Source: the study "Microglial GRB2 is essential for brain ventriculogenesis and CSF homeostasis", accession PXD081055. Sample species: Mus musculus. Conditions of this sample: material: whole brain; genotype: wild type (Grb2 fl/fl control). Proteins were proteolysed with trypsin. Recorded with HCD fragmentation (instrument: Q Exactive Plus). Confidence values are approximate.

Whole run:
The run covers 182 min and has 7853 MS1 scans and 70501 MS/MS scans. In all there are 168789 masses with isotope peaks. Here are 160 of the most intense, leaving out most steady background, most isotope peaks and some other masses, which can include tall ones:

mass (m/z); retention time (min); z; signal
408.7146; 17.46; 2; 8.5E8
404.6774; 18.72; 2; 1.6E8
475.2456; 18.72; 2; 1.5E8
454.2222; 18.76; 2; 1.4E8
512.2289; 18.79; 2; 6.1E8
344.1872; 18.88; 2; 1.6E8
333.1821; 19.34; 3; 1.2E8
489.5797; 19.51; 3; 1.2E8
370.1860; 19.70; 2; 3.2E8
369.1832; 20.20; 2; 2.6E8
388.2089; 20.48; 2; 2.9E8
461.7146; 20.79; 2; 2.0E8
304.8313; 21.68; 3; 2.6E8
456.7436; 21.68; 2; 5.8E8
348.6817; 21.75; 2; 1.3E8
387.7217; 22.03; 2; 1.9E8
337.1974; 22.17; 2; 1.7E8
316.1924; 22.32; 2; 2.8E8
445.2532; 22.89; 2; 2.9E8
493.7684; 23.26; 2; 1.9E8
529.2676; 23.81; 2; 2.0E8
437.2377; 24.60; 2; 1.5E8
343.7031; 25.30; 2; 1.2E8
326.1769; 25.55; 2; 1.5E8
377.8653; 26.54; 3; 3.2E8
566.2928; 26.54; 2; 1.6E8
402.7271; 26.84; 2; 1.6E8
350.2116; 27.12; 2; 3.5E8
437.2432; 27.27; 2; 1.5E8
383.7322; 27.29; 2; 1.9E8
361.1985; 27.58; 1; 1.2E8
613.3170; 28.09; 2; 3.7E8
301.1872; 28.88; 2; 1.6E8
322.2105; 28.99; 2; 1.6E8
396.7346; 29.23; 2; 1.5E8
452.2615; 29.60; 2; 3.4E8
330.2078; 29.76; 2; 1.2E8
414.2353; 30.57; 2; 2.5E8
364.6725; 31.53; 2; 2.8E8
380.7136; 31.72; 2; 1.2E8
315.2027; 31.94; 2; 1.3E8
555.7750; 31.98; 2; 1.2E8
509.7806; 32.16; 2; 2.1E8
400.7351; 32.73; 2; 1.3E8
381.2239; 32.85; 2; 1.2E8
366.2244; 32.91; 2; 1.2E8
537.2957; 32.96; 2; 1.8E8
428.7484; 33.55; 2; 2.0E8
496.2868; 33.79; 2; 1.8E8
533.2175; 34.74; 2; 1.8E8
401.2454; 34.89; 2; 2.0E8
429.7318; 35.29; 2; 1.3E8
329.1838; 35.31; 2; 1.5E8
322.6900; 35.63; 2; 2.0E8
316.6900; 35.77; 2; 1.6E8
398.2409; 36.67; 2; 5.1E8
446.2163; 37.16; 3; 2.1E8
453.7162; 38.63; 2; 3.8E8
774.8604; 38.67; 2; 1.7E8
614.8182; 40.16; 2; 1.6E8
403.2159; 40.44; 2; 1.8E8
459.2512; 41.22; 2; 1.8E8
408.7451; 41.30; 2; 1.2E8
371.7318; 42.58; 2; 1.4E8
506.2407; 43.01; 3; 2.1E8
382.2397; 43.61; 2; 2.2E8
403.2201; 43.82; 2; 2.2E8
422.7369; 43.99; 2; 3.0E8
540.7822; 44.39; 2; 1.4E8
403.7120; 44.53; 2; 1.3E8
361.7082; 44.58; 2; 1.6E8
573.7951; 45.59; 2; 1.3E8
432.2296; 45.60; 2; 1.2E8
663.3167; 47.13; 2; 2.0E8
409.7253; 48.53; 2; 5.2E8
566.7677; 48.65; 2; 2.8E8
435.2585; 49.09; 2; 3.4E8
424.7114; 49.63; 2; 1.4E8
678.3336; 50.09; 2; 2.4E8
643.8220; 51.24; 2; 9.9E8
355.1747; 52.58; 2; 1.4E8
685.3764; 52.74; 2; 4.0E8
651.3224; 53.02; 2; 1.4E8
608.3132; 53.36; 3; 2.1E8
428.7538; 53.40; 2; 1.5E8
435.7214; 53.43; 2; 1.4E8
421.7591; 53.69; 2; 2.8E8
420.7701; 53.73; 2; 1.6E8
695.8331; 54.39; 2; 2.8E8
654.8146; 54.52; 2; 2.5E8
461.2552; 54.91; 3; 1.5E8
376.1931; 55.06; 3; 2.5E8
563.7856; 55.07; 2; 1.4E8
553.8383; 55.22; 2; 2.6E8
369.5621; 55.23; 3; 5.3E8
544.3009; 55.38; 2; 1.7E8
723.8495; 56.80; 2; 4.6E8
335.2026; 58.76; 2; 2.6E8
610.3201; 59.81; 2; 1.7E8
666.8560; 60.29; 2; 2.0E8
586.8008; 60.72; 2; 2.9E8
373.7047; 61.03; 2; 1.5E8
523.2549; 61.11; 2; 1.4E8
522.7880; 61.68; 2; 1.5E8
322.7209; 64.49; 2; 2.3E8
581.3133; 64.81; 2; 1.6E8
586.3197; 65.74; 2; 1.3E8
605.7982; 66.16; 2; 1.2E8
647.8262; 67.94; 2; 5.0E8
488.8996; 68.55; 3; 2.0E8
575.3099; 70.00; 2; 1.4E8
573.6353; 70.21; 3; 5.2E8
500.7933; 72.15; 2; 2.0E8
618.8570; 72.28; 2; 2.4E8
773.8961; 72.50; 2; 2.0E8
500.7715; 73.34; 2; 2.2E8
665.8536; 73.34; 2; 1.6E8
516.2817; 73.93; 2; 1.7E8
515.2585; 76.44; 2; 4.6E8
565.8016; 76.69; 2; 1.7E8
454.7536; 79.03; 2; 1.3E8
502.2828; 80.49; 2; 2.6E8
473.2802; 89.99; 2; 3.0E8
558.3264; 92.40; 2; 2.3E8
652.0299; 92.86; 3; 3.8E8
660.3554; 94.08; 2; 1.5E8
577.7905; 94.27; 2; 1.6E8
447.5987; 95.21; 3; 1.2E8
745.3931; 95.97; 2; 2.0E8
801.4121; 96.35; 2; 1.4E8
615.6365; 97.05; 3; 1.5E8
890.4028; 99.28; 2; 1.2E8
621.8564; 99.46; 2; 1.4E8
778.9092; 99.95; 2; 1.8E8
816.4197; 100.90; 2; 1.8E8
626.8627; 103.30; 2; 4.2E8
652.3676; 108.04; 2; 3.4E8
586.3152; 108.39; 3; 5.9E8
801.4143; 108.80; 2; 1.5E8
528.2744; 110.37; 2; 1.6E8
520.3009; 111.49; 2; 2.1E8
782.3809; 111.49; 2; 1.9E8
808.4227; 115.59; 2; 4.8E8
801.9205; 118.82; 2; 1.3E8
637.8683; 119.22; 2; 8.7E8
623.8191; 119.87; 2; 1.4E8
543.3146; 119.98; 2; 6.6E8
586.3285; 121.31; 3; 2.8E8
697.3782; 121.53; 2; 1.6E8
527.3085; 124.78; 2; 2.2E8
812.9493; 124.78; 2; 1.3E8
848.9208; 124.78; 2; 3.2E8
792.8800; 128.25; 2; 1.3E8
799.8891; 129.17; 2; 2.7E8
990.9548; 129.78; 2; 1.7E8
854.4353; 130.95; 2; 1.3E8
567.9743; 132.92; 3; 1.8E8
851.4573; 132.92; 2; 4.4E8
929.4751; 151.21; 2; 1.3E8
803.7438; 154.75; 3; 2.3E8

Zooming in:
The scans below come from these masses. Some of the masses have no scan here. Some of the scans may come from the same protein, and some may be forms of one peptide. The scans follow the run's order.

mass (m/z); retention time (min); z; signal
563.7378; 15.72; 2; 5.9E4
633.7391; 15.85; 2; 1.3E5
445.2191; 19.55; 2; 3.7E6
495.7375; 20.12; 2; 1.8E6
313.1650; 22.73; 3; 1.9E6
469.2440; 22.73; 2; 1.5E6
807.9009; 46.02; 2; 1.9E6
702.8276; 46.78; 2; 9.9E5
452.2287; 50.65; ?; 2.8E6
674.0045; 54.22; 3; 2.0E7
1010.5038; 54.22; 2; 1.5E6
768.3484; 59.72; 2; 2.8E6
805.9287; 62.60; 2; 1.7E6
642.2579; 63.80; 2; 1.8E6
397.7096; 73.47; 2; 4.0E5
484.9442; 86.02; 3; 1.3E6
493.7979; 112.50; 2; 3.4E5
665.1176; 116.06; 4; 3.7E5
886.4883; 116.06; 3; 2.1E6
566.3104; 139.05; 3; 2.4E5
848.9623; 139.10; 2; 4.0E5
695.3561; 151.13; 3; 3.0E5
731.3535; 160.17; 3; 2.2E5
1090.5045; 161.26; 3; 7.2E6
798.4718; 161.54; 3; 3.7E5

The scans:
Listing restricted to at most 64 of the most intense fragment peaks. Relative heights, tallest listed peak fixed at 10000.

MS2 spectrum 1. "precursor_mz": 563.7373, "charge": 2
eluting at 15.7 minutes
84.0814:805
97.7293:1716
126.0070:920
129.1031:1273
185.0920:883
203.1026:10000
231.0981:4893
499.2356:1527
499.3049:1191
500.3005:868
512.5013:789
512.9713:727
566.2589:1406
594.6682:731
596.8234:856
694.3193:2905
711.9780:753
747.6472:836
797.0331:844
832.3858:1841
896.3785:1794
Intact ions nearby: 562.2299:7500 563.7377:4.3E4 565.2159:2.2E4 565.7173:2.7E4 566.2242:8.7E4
Likeliest peptide: TESDGAGTM(ox)NK (prob. 0.90)
Protein: Numb-like protein (Numbl, O08919)
Annotation: a2 (203.1026), b2 (231.0981), y7 (694.3193), y9 (896.3785), y5 (566.2589), y1-H2O (129.1031), imm. K-NH3 (84.0814)

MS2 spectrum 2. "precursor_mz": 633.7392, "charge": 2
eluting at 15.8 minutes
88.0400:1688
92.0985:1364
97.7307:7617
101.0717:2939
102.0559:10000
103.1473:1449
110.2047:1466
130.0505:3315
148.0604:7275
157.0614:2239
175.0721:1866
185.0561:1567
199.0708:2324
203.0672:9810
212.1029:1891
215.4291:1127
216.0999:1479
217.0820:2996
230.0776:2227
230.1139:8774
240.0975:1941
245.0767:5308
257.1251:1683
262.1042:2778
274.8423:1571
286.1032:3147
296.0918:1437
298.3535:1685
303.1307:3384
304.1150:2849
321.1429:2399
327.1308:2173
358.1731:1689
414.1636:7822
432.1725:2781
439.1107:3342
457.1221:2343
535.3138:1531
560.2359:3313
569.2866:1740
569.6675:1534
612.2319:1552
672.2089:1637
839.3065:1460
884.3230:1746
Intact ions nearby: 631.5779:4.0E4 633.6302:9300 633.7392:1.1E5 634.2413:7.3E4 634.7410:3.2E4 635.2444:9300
Likeliest peptide: SDTQQSEDNNE (prob. 0.99)
Protein: Ankyrin-2 (Ank2, Q8C8R3)
Annotation: imm. E (102.0559), b2 (203.0672), b4-H2O (414.1636), y1 (148.0604), y2-NH3 (245.0767), y1-H2O (130.0505), b5 (560.2359), b3-H2O (286.1032), imm. Q (101.0717), b3 (304.1150), b4 (432.1725), y2 (262.1042), a2 (175.0721), int. TQQ (358.1731), imm. D (88.0400), b2-H2O (185.0561)

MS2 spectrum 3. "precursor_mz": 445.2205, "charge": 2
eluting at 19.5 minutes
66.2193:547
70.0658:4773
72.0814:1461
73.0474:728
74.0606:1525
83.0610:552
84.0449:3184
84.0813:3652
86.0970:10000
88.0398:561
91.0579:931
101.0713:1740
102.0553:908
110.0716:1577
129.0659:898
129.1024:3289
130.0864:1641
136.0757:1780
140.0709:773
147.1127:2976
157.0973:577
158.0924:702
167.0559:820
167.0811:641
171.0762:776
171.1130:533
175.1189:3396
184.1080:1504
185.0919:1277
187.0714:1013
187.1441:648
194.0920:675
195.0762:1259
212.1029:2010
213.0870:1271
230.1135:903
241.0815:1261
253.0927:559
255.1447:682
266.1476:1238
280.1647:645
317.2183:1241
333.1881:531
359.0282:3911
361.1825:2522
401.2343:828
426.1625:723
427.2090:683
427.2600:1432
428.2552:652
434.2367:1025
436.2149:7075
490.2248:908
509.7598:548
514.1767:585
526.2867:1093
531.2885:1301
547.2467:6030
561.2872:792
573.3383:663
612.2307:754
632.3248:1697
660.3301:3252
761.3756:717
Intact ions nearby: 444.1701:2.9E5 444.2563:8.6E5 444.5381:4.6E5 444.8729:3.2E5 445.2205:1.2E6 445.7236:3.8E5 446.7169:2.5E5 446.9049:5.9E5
Likeliest peptide: QTLGEGER (prob. 0.99)
Protein: SLIT-ROBO Rho GTPase-activating protein 3 (Srgap3, Q812A2)
Annotation: imm. L/I (86.0970), prec-H2O++ (436.2149), y5 (547.2467), y1 (175.1189), y6 (660.3301), imm. E-H2O (84.0449), y3 (361.1825), b2-H2O (212.1029), a1 (101.0713), imm. T (74.0606), b2-NH3 (213.0870), y4 (490.2248), imm. E (102.0553), b2 (230.1135), y7 (761.3756), y1-NH3 (158.0924)

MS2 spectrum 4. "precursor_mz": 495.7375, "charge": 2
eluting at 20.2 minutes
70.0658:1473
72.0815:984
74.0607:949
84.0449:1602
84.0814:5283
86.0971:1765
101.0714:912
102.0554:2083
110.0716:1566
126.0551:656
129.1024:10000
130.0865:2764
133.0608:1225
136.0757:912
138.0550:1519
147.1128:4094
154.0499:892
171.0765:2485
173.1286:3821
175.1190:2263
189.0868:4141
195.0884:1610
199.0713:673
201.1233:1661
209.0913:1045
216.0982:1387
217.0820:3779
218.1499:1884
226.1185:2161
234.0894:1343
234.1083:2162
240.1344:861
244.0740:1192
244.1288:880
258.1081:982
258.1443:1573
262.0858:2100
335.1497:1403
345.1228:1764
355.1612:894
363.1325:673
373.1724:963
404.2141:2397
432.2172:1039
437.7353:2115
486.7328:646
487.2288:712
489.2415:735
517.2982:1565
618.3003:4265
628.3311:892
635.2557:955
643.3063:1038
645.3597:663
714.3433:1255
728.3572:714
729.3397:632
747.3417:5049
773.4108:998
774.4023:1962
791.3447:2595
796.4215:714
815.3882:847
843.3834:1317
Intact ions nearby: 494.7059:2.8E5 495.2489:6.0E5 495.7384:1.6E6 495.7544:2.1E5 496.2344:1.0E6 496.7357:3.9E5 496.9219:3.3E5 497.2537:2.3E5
Likeliest peptide: SEEQIGEAK (prob. 0.90)
Protein: Ankyrin-2 (Ank2, Q8C8R3)
Annotation: y1-H2O (129.1024), imm. K-NH3 (84.0814), a2 (189.0868), y1 (147.1128), b2 (217.0820), y1-NH3 (130.0865), y4 (404.2141), imm. E (102.0554), y7 (774.4023), y2 (218.1499), imm. L/I (86.0971), y2-NH3 (201.1233), imm. E-H2O (84.0449), y5 (517.2982), int. GEA (258.1081), imm. Q (101.0714), y6-NH3 (628.3311), prec-NH3++ (487.2288), b2-H2O (199.0713), y6 (645.3597), prec-H2O++ (486.7328)

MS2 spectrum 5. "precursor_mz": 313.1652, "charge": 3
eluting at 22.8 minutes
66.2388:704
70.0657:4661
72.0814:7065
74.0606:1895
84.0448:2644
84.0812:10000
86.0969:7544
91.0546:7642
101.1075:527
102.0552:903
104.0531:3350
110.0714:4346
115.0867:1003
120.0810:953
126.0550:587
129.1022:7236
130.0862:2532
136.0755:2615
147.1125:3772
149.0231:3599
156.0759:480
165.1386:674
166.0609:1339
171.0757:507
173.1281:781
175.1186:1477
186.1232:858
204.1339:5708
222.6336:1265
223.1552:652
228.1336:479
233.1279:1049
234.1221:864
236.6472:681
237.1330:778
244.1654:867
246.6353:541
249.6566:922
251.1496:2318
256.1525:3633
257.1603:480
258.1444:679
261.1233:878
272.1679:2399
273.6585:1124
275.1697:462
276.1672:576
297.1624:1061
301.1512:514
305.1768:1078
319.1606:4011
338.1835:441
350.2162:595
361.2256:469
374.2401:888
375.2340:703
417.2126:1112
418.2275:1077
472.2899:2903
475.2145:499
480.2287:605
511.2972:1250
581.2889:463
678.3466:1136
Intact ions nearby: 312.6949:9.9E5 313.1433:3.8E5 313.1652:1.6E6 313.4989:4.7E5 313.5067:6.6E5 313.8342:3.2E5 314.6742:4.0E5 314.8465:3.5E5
Likeliest peptide: MKPYVDGK (prob. 0.99)
Protein: Spectrin alpha chain, non-erythrocytic 1 (Sptan1, P16546)
Annotation: imm. K-NH3 (84.0812), y1-H2O (129.1022), imm. V (72.0814), y2 (204.1339), imm. P (70.0657), y3 (319.1606), y1 (147.1125), imm. M (104.0531), imm. Y (136.0755), y1-NH3 (130.0862), y1++ (74.0606), y6 (678.3466), y4 (418.2275), y2-H2O (186.1232), imm. K (101.1075), y3-H2O (301.1512), int. PYVD (475.2145), y5 (581.2889)

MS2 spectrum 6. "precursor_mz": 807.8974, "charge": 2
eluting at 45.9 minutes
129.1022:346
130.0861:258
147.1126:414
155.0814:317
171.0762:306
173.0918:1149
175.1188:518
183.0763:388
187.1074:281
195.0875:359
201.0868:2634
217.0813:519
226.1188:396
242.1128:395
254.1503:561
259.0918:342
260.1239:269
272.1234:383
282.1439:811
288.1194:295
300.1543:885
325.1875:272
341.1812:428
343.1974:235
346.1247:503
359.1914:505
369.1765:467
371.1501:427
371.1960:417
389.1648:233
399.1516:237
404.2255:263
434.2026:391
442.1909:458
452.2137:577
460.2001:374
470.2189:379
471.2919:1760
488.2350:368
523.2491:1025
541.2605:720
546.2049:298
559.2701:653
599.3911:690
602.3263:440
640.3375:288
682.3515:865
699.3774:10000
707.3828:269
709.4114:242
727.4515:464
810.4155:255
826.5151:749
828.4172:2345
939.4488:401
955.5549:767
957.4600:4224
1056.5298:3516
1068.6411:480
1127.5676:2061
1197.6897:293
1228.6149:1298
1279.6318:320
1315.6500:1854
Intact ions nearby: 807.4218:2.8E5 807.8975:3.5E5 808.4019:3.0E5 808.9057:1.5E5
Likeliest peptide: EAVSTAVEEPPTTQR (prob. 0.90)
Protein: Ankyrin-2 (Ank2, Q8C8R3)
Annotation: y6 (699.3774), y8 (957.4600), y9 (1056.5298), b2 (201.0868), y7 (828.4172), y10 (1127.5676), y12 (1315.6500), y11 (1228.6149), a2 (173.0918), b3 (300.1543), y6-NH3 (682.3515), b3-H2O (282.1439), b6-H2O (541.2605), b6 (559.2701), y1 (175.1188), int. AVST (359.1914), b4-H2O (369.1765), y5 (602.3263), y8-H2O (939.4488), int. STA-H2O (242.1128), b2-H2O (183.0763), b5-H2O (470.2189), b5 (488.2350), int. EE (259.0918), int. VS (187.1074), int. STA (260.1239), y3 (404.2255), y7-H2O (810.4155)
Probable second peptide in the scan: AESEELEVQKPQVK, 2+, precursor 807.42. Ions: y1 (147.1126), b3 (288.1194), y4 (471.2919), b5 (546.2049), y5 (599.3911), y7 (826.5151), y8 (955.5549), y9 (1068.6411), y10 (1197.6897)

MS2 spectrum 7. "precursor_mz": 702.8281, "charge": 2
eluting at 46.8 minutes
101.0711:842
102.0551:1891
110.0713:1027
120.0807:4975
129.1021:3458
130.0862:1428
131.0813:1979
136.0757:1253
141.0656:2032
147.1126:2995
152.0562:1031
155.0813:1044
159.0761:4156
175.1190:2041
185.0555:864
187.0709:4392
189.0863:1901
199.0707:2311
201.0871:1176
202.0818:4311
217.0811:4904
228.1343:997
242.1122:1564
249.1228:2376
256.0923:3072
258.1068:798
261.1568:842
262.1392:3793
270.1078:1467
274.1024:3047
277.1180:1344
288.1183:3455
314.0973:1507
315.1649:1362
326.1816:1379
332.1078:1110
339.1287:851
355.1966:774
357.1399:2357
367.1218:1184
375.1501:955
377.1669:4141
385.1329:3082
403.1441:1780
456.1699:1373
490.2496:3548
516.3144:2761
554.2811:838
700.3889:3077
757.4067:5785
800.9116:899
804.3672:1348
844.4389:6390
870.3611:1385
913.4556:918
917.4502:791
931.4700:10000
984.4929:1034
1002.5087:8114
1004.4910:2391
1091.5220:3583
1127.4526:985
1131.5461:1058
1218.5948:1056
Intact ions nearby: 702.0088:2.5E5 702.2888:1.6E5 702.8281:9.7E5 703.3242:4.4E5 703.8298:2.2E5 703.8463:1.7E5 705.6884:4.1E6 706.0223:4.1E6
Likeliest peptide: ADSEASSGPLLDDK (prob. 0.99)
Protein: SLIT-ROBO Rho GTPase-activating protein 3 (Srgap3, Q812A2)
Annotation: y9 (931.4700), y10 (1002.5087), y8 (844.4389), y7 (757.4067), int. SE (217.0811), b2 (187.0709), a2 (159.0761), y3 (377.1669), y2 (262.1392), y4 (490.2496), y1-H2O (129.1021), int. SEA (288.1183), b4-H2O (385.1329), y6 (700.3889), b3-H2O (256.0923), b3 (274.1024), y1 (147.1126), int. SE-H2O (199.0707), int. SE-CO (189.0863), imm. E (102.0551), b4 (403.1441), int. SGP (242.1122), int. DSE-H2O (314.0973), int. SEA-H2O (270.1078), y1-NH3 (130.0862), b5-H2O (456.1699), int. EA (201.0871), int. DSE (332.1078), y11 (1131.5461), int. GP (155.0813), y10-H2O (984.4929), a4 (375.1501), y9-H2O (913.4556), int. PLLDD (554.2811), int. SGPL (355.1966)
Probable second peptide in the scan: SNISSLDEQEGVK, 2+, precursor 703.35. Ions: b2 (202.0818), b3 (315.1649), y7 (804.3672), y8 (917.4502), y9 (1004.4910), y10 (1091.5220)

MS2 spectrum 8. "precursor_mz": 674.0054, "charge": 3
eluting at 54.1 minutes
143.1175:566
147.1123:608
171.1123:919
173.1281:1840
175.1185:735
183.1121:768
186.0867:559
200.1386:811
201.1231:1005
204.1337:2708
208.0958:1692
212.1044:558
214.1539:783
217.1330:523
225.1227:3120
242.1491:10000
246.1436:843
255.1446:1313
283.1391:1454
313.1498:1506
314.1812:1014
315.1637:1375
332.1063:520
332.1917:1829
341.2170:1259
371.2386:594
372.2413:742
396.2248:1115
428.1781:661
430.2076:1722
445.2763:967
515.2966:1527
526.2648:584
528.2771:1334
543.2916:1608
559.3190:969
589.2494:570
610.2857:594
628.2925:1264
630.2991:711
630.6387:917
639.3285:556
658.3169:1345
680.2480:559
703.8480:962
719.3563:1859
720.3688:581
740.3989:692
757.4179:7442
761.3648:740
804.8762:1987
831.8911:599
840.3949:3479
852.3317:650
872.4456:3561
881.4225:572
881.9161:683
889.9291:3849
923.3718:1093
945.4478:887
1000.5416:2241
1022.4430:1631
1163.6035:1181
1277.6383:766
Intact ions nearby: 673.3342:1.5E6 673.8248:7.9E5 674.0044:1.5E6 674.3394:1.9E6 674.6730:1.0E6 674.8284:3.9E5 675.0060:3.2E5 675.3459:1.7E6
Likeliest peptide: LQVASDENYKDPTNLQGK (prob. 0.99)
Protein: Spectrin alpha chain, non-erythrocytic 1 (Sptan1, P16546)
Annotation: b2 (242.1491), y7 (757.4179), y16++ (889.9291), y8 (872.4456), y15++ (840.3949), b2-NH3 (225.1227), y2 (204.1337), y9 (1000.5416), y14++ (804.8762), y3 (332.1917), int. PTN (313.1498), y3-NH3 (315.1637), b3 (341.2170), y10 (1163.6035), y3-H2O (314.1812), y5 (559.3190), y4 (445.2763), y12++ (703.8480), int. VA (171.1123), y17-NH3++ (945.4478), a2 (214.1539), y11 (1277.6383), y13++ (761.3648), y7-NH3 (740.3989), int. DPTN (428.1781), y1 (147.1123), y16-NH3++ (881.4225), int. VA-CO (143.1175), int. QG (186.0867), y11++ (639.3285), int. SDE (332.1063)

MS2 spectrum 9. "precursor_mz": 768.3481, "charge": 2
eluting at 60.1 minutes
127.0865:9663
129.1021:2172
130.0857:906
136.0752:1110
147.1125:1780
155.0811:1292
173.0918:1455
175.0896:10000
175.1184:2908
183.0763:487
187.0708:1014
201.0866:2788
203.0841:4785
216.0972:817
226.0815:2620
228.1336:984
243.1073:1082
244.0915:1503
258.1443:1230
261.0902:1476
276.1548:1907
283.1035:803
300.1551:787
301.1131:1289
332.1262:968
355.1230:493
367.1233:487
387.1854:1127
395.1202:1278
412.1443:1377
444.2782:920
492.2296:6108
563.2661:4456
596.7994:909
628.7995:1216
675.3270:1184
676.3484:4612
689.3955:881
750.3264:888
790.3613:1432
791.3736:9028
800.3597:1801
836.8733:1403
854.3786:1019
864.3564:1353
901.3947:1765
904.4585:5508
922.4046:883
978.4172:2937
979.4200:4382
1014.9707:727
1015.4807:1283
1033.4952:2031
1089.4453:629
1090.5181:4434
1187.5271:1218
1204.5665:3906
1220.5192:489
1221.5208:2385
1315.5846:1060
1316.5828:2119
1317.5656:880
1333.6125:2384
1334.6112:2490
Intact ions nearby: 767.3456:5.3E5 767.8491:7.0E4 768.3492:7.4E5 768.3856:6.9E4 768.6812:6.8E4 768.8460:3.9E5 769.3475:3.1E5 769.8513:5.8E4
Likeliest peptide: AMENGEIDLASEEK (prob. 0.99)
Protein: Oxysterol-binding protein-related protein 1 (Osbpl1a, Q91XL9)
Annotation: a2 (175.0896), y7 (791.3736), y4 (492.2296), y8 (904.4585), b2 (203.0841), y6 (676.3484), y5 (563.2661), y10 (1090.5181), y11 (1204.5665), int. EN-H2O (226.0815), y12 M+1 (1334.6112), y12 (1333.6125), y1-H2O (129.1021), y12-NH3 (1316.5828), y9 (1033.4952), y2 (276.1548), y1 (147.1125), int. EN (244.0915), int. ME (261.0902), int. ENG (301.1131), y9-H2O (1015.4807), y2-H2O (258.1443), y11-NH3 (1187.5271), y3-H2O (387.1854), y12-H2O (1315.5846), int. GE (187.0708), b3 (332.1262), y1-NH3 (130.0857), int. EN-CO (216.0972), int. ENG-H2O (283.1035), int. GEI (300.1551)

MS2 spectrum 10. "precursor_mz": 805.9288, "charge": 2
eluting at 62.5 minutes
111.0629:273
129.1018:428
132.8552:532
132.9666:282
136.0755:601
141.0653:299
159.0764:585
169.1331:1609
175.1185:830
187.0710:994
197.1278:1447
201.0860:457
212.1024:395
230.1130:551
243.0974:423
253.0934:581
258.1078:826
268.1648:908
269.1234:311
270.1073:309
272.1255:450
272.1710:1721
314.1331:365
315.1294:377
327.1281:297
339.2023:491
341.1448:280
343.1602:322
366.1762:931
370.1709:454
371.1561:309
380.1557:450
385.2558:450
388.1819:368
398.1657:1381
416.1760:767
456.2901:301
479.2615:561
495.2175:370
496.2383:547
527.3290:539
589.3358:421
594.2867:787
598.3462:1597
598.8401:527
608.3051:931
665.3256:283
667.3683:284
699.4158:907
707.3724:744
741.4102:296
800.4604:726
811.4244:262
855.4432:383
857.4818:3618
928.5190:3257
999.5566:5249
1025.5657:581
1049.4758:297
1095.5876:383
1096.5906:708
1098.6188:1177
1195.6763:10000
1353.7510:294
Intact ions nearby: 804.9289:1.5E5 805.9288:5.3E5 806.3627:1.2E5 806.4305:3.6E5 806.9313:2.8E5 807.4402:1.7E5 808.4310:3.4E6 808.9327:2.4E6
Likeliest peptide: GEAGTPVAAGTTAAAIPR (prob. 0.99)
Protein: Numb-like protein (Numbl, O08919)
Annotation: y13 (1195.6763), y11 (999.5566), y9 (857.4818), y10 (928.5190), y2 (272.1710), int. PV-CO (169.1331), y13++ (598.3462), int. PV (197.1278), b5-H2O (398.1657), y12 (1098.6188), b2 (187.0710), int. PVA (268.1648), y7 (699.4158), y1 (175.1185), b3 (258.1078), b7-H2O (594.2867), b5 (416.1760), y8 (800.4604), a2 (159.0764), a3 (230.1130), y5 (527.3290), int. PVAA (339.2023), int. EA (201.0860), y3 (385.2558), y13-H2O++ (589.3358), b4 (315.1294), b6-H2O (495.2175), a5 (388.1819), y4 (456.2901), y15 (1353.7510), b8-H2O (665.3256)

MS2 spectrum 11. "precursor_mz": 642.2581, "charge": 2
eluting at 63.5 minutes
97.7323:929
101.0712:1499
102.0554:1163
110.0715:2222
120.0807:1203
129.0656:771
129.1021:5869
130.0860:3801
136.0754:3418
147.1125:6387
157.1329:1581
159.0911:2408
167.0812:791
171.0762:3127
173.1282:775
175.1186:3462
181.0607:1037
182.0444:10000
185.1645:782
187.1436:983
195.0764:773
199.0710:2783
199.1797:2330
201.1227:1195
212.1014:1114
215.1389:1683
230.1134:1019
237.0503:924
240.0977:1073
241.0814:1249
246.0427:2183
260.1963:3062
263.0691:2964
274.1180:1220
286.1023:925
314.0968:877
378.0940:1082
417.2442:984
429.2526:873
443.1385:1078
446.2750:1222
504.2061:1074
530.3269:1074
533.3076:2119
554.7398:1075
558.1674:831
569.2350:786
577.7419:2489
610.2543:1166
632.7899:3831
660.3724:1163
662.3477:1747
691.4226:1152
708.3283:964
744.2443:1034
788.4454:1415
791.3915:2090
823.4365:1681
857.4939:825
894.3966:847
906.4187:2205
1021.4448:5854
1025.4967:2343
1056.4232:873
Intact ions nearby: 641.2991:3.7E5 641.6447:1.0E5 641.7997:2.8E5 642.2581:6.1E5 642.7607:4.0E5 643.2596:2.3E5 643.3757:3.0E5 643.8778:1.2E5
Likeliest peptide: DM(ox)DDEESWIK (prob. 0.99)
Protein: Spectrin alpha chain, non-erythrocytic 1 (Sptan1, P16546)
Annotation: y1 (147.1125), y1-H2O (129.1021), y8 (1021.4448), y1-NH3 (130.0860), y2 (260.1963), b2 (263.0691), b2-CH4SO (199.0710), imm. W (159.0911), y7 (906.4187), y4 (533.3076), y6 (791.3915), y5 (662.3477), y3 (446.2750), prec-CH4SO++ (610.2543), imm. E (102.0554), b3 (378.0940), b3-CH4SO (314.0968), y3-NH3 (429.2526), b5-CH4SO (558.1674)

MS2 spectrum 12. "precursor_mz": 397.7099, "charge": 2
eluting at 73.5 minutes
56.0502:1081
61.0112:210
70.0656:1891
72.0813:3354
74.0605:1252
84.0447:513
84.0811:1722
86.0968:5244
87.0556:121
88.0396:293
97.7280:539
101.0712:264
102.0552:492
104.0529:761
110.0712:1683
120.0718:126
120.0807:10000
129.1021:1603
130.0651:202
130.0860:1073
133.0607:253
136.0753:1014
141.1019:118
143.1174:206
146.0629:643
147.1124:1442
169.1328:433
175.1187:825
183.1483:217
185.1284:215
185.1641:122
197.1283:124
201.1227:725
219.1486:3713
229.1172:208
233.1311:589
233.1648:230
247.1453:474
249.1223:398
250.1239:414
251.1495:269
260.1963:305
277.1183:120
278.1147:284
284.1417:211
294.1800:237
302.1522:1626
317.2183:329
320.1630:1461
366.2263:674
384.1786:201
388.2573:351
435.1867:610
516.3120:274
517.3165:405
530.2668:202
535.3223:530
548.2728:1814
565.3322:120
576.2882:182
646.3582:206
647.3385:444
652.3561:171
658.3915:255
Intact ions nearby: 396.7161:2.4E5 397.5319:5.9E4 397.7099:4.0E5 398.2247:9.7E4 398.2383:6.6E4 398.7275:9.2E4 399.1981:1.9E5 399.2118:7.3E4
Likeliest peptide: no confident match

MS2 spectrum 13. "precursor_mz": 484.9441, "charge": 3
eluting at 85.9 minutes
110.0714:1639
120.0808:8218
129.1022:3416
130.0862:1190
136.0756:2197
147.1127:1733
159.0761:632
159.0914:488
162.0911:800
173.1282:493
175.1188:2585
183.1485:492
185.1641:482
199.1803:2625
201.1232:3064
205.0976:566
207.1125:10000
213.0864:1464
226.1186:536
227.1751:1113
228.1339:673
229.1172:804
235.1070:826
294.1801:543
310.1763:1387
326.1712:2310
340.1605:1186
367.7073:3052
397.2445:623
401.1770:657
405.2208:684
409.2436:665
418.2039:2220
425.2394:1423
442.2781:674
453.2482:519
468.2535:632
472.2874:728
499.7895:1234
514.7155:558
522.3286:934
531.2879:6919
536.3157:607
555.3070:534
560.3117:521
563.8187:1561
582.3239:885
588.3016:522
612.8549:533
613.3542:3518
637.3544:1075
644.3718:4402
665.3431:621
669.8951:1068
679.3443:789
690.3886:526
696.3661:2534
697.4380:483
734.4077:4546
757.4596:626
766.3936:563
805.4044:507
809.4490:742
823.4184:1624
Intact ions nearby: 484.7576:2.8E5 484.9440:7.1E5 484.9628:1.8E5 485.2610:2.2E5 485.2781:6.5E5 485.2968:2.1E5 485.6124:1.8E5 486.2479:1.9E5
Likeliest peptide: DLKPQNLLINER (prob. 0.99)
Protein: Cyclin-dependent kinase 17 (Cdk17, Q8K0D0) (or a close relative)
Annotation: y4 (531.2879), y5 (644.3718), a2 (201.1232), y1 (175.1188), b6 (696.3661), y3 (418.2039), int. PQN (340.1605), b5 (582.3239), b2 (229.1172), b6-NH3 (679.3443), b7 (809.4490), y3-NH3 (401.1770), int. KPQN (468.2535), y6 (757.4596), y10++ (612.8549), int. PQNL (453.2482)
Probable second peptide in the scan: SFPDIVYK, 2+, precursor 484.76. Ions: y1 (147.1127), b2 (235.1070), y2 (310.1763), y3 (409.2436), y4 (522.3286), y5 (637.3544), y6 (734.4077)

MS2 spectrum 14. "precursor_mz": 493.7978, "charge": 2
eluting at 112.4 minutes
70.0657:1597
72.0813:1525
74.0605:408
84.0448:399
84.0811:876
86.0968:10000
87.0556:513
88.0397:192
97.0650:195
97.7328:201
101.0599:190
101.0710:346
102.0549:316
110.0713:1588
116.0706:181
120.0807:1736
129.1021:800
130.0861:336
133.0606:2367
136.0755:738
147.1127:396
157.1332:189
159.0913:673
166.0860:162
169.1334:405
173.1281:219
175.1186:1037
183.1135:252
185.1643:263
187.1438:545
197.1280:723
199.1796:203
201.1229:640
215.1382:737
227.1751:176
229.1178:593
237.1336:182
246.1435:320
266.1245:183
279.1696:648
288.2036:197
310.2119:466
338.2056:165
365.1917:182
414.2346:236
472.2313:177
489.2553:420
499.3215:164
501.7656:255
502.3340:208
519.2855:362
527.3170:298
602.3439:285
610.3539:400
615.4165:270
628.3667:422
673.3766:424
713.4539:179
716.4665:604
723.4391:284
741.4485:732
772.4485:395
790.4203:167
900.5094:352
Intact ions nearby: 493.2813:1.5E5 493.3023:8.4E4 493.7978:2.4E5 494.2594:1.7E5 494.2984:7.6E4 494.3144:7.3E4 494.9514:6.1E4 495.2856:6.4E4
Likeliest peptide: KGDILTLLN (prob. 0.99)
Protein: Spectrin alpha chain, non-erythrocytic 1 (Sptan1, P16546)
Annotation: imm. L/I (86.0968), y1 (133.0606), imm. K-NH3 (84.0811), b7 (741.4485), y2-NH3 (229.1178), imm. N (87.0556), b6 (628.3667), imm. T (74.0605), b6-H2O (610.3539), y2 (246.1435), b5 (527.3170), b7-H2O (723.4391), b4 (414.2346), imm. D (88.0397), a7 (713.4539), a5 (499.3215)

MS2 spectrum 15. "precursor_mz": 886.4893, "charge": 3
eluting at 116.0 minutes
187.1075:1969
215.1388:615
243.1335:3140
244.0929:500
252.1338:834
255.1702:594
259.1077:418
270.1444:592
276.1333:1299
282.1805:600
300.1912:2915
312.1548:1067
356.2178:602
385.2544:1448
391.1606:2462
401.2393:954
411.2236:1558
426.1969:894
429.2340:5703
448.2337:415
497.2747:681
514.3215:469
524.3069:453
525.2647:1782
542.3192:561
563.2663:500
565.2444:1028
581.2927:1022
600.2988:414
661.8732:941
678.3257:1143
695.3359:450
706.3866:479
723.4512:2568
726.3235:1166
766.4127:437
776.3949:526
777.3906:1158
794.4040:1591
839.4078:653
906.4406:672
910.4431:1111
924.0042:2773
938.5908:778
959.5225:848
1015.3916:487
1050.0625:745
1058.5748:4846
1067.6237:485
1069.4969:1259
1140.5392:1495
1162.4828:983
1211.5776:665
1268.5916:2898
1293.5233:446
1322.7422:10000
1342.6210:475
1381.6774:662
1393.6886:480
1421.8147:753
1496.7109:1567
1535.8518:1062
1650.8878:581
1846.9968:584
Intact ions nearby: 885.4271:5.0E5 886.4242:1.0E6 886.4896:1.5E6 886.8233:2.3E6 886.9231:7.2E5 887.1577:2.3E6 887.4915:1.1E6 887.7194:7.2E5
Likeliest peptide: SVIEIPTAPVDNVPSAESKPQIPIR (prob. 0.99)
Protein: Ankyrin-2 (Ank2, Q8C8R3)
Annotation: y12 (1322.7422), b4 (429.2340), y20++ (1058.5748), int. IE (243.1335), b3 (300.1912), y17++ (924.0042), y6 (723.4512), b2 (187.1075), int. PVDNV (525.2647), b4-H2O (411.2236), y3 (385.2544), int. PVD (312.1548), y14 (1535.8518), int. PTAPVD (581.2927), a4 (401.2393), y12++ (661.8732), int. PVDN (426.1969), y18++ (959.5225), int. PTA-H2O (252.1338), y13 (1421.8147), y20-NH3++ (1050.0625), int. IE-CO (215.1388), int. IEI (356.2178), b3-H2O (282.1805), int. PTA (270.1444), y17 (1846.9968), y15 (1650.8878), b5 (542.3192), y9 (1067.6237), a5 (514.3215), b5-H2O (524.3069), int. PSAESK (600.2988)

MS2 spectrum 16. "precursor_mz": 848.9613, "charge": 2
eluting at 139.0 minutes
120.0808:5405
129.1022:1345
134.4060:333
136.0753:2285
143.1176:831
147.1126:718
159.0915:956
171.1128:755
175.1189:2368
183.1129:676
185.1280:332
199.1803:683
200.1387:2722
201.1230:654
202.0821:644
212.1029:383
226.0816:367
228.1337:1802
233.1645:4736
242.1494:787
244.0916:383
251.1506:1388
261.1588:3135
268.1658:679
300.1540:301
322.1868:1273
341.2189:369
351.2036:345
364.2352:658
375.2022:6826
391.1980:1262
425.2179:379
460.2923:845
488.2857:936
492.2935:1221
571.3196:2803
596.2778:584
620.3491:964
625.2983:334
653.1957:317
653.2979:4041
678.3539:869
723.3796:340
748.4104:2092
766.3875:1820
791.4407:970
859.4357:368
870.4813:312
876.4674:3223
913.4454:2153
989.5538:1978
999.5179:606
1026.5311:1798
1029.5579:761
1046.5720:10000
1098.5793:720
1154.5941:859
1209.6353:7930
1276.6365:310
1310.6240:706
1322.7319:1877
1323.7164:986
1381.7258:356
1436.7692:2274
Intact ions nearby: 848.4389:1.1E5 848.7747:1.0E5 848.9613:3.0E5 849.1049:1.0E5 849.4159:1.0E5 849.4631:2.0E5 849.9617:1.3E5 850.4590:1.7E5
Likeliest peptide: FINLYGLQQQGIFR (prob. 0.99)
Protein: SLIT-ROBO Rho GTPase-activating protein 3 (Srgap3, Q812A2)
Annotation: y9 (1046.5720), y10 (1209.6353), b3 (375.2022), imm. F (120.0808), a2 (233.1645), y7 (876.4674), b2 (261.1588), int. IN-CO (200.1387), y1 (175.1189), imm. Y (136.0753), y12 (1436.7692), y6 (748.4104), y8 (989.5538), int. IN (228.1337), y2 (322.1868), int. NLY (391.1980), y4 (492.2935), y5 (620.3491), b4 (488.2857), a4 (460.2923), int. GL-CO (143.1176), int. LQ (242.1494), int. GL (171.1128), int. INL (341.2189), y7-NH3 (859.4357)

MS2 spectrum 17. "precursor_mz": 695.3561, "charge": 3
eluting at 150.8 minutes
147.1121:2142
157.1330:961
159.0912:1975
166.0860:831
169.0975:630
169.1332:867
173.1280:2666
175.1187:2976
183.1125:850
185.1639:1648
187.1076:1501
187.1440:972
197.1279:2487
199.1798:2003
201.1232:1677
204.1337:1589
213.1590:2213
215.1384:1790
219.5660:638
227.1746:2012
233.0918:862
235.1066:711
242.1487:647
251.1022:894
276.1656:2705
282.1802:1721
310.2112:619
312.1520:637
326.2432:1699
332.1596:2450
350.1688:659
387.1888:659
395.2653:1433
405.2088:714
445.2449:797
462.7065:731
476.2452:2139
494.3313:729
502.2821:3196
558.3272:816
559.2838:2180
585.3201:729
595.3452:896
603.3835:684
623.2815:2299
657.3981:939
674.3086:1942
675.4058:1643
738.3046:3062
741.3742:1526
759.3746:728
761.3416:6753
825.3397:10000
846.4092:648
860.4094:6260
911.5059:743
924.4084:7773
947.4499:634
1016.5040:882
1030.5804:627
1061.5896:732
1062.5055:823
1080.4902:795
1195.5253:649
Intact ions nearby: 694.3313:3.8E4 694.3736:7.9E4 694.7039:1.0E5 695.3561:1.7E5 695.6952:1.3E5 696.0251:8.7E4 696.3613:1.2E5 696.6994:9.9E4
Likeliest peptide: YSVLLVLTDGVVSDM(ox)AETR (prob. 0.99)
Protein: Copine-6 (Cpne6, Q9Z140)
Annotation: y7 (825.3397), y8 (924.4084), y7-CH4SO (761.3416), y8-CH4SO (860.4094), y6 (738.3046), y1 (175.1187), y2 (276.1656), b3-H2O (332.1596), y5 (623.2815), y5-CH4SO (559.2838), y4 (476.2452), y6-CH4SO (674.3086), int. VLL (326.2432), b6 (675.4058), b6-H2O (657.3981), b2 (251.1022), y10-CH4SO (1016.5040), b2-H2O (233.0918), b5-H2O (558.3272), b4-H2O (445.2449), y10 (1080.4902), b10 (1061.5896), y8++ (462.7065), y3 (405.2088), b3 (350.1688), int. LTDG (387.1888), y11 (1195.5253)

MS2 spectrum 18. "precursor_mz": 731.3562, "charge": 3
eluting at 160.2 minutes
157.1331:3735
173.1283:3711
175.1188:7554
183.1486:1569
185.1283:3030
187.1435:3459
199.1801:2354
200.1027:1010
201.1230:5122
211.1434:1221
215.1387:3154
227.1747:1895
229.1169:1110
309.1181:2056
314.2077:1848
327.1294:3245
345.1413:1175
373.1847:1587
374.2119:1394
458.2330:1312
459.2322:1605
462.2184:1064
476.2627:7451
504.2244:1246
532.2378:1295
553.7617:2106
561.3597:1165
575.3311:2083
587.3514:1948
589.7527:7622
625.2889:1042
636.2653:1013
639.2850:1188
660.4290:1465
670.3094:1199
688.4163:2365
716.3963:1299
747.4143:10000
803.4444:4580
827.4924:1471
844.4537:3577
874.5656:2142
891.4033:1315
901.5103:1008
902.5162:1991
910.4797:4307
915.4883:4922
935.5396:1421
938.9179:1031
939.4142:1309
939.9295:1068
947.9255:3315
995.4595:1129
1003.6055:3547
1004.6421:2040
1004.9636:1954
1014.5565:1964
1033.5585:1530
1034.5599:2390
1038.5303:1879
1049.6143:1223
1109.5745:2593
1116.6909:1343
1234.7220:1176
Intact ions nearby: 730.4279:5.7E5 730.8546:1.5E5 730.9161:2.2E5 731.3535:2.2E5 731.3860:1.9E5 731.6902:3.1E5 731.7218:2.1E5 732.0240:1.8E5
Likeliest peptide: ALINADELANDVAGAEALLDR with a calcium ion in place of two protons (+37.947 Da); the site is not settled (prob. 0.40)
Protein: Spectrin alpha chain, non-erythrocytic 1 (Sptan1, P16546), if the peptide is right
Annotation: y1 (175.1188), y9 (915.4883), a2 (157.1331), y8 (844.4537), y18++ (947.9255), b2 (185.1283), y10 (1014.5565), y5 (587.3514), y18-NH3++ (939.4142), y6 (716.3963), y19-H2O++ (995.4595), y18-H2O++ (938.9179), b6 (636.2653), int. AGA (200.1027)

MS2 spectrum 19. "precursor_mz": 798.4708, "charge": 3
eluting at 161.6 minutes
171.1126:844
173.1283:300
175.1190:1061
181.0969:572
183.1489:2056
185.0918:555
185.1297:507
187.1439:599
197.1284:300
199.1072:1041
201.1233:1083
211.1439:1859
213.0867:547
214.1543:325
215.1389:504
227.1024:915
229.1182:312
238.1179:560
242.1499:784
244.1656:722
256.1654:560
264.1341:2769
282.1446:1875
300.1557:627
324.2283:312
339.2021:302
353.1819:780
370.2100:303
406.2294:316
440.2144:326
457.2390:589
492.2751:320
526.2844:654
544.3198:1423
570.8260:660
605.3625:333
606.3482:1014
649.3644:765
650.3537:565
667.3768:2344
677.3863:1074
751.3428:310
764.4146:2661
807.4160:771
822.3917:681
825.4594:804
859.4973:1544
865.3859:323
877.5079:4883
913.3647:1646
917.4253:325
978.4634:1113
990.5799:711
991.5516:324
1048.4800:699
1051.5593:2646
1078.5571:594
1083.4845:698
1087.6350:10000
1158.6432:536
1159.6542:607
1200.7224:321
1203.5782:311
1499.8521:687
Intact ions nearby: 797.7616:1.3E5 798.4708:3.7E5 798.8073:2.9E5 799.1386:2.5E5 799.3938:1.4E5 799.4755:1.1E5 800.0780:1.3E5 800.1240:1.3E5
Likeliest peptide: no reliable match

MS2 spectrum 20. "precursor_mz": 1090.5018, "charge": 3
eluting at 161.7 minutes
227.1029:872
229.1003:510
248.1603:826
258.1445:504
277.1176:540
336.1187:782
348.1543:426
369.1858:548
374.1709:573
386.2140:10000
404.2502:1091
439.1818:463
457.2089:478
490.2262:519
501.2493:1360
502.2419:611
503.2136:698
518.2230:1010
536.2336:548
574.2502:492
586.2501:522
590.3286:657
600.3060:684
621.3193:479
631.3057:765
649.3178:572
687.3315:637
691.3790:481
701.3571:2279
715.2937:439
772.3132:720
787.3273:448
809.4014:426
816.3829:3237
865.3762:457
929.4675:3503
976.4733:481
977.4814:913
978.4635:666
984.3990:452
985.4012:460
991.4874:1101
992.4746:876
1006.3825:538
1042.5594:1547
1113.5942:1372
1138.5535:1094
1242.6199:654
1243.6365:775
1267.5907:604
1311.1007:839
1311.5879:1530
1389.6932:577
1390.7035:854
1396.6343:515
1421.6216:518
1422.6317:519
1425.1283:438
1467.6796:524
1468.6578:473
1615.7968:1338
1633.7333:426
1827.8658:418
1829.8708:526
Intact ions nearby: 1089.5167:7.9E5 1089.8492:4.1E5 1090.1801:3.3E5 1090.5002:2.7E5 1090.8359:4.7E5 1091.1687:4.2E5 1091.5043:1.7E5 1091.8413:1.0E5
Likeliest peptide: SLGYDLPMVEEGEPDPEFEAILDTVDPNR with a sodium ion in place of a proton (+21.982 Da); the site is not settled (prob. 0.90)
Protein: Spectrin alpha chain, non-erythrocytic 1 (Sptan1, P16546)
Annotation: y3 (386.2140), y8 (929.4675), y7 (816.3829), y6 (701.3571), y9 (1042.5594), y10 (1113.5942), y4 (501.2493), y14 (1615.7968), b5-H2O (518.2230), int. EP (227.1029), y12 M+1 (1390.7035), y23++ (1311.1007), int. GYD (336.1187), b6-H2O (631.3057), int. PEFE (503.2136), y5 (600.3060), y11 (1242.6199), int. PEFEAI (687.3315), y12 (1389.6932), int. PEF (374.1709), b6 (649.3178), b5 (536.2336), y3-NH3 (369.1858), int. EF (277.1176), int. PDPEF (586.2501), int. PM (229.1003), b3 (258.1445), int. PEFEA (574.2502), b9 (976.4733), a6 (621.3193), int. DLPM (457.2089), int. EPDP (439.1818), int. PDPEFE (715.2937), y25++ (1425.1283), int. FEA (348.1543), y16 (1827.8658)

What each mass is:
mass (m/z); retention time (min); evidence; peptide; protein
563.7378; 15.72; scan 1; TESDGAGTM(ox)NK; Numbl
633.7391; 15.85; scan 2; SDTQQSEDNNE; Ank2
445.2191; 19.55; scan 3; QTLGEGER; Srgap3
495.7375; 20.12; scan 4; SEEQIGEAK; Ank2
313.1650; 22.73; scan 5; MKPYVDGK; Sptan1
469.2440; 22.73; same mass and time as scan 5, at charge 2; MKPYVDGK; Sptan1
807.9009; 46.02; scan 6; EAVSTAVEEPPTTQR; Ank2
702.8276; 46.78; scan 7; ADSEASSGPLLDDK; Srgap3
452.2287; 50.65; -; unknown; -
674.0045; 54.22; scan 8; LQVASDENYKDPTNLQGK; Sptan1
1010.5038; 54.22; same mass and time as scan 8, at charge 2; LQVASDENYKDPTNLQGK; Sptan1
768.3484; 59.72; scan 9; AMENGEIDLASEEK; Osbpl1a
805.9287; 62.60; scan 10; GEAGTPVAAGTTAAAIPR; Numbl
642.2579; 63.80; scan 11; DM(ox)DDEESWIK; Sptan1
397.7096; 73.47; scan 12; unknown; -
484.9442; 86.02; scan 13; DLKPQNLLINER; Cdk17 (or a close relative)
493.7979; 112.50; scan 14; KGDILTLLN; Sptan1
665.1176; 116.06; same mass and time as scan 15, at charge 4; SVIEIPTAPVDNVPSAESKPQIPIR; Ank2
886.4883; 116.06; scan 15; SVIEIPTAPVDNVPSAESKPQIPIR; Ank2
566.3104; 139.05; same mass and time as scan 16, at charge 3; FINLYGLQQQGIFR; Srgap3
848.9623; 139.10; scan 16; FINLYGLQQQGIFR; Srgap3
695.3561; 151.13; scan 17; YSVLLVLTDGVVSDM(ox)AETR; Cpne6
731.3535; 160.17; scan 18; ALINADELANDVAGAEALLDR plus a calcium ion in place of two protons (+37.947 Da), site not determined (only a guess); Sptan1, if the peptide is right
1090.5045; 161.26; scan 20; SLGYDLPMVEEGEPDPEFEAILDTVDPNR, carrying a sodium ion in place of a proton (+21.982 Da) at an undetermined site; Sptan1
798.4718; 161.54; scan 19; unknown; -

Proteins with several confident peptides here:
- Scans 1 and 10: 2 peptides of Numb-like protein (Numbl, O08919). These scans cover residues 34-44 and 275-292 of its 604 residues.
- Scans 2, 4, 6 and 15: 4 peptides of Ankyrin-2 (Ank2, Q8C8R3). These scans cover residues 2217-2225, 3173-3187, 3236-3260 and 3888-3898 of its 3898 residues.
- Scans 3, 7 and 16: 3 peptides of SLIT-ROBO Rho GTPase-activating protein 3 (Srgap3, Q812A2). These scans cover residues 465-472, 529-542 and 815-828 of its 1099 residues.
- Scans 5, 8, 11, 14 and 20: 5 peptides of Spectrin alpha chain, non-erythrocytic 1 (Sptan1, P16546). These scans cover residues 64-81, 990-998, 1772-1781, 2354-2382 and 2445-2452 of its 2472 residues. Scan 18 may belong here too.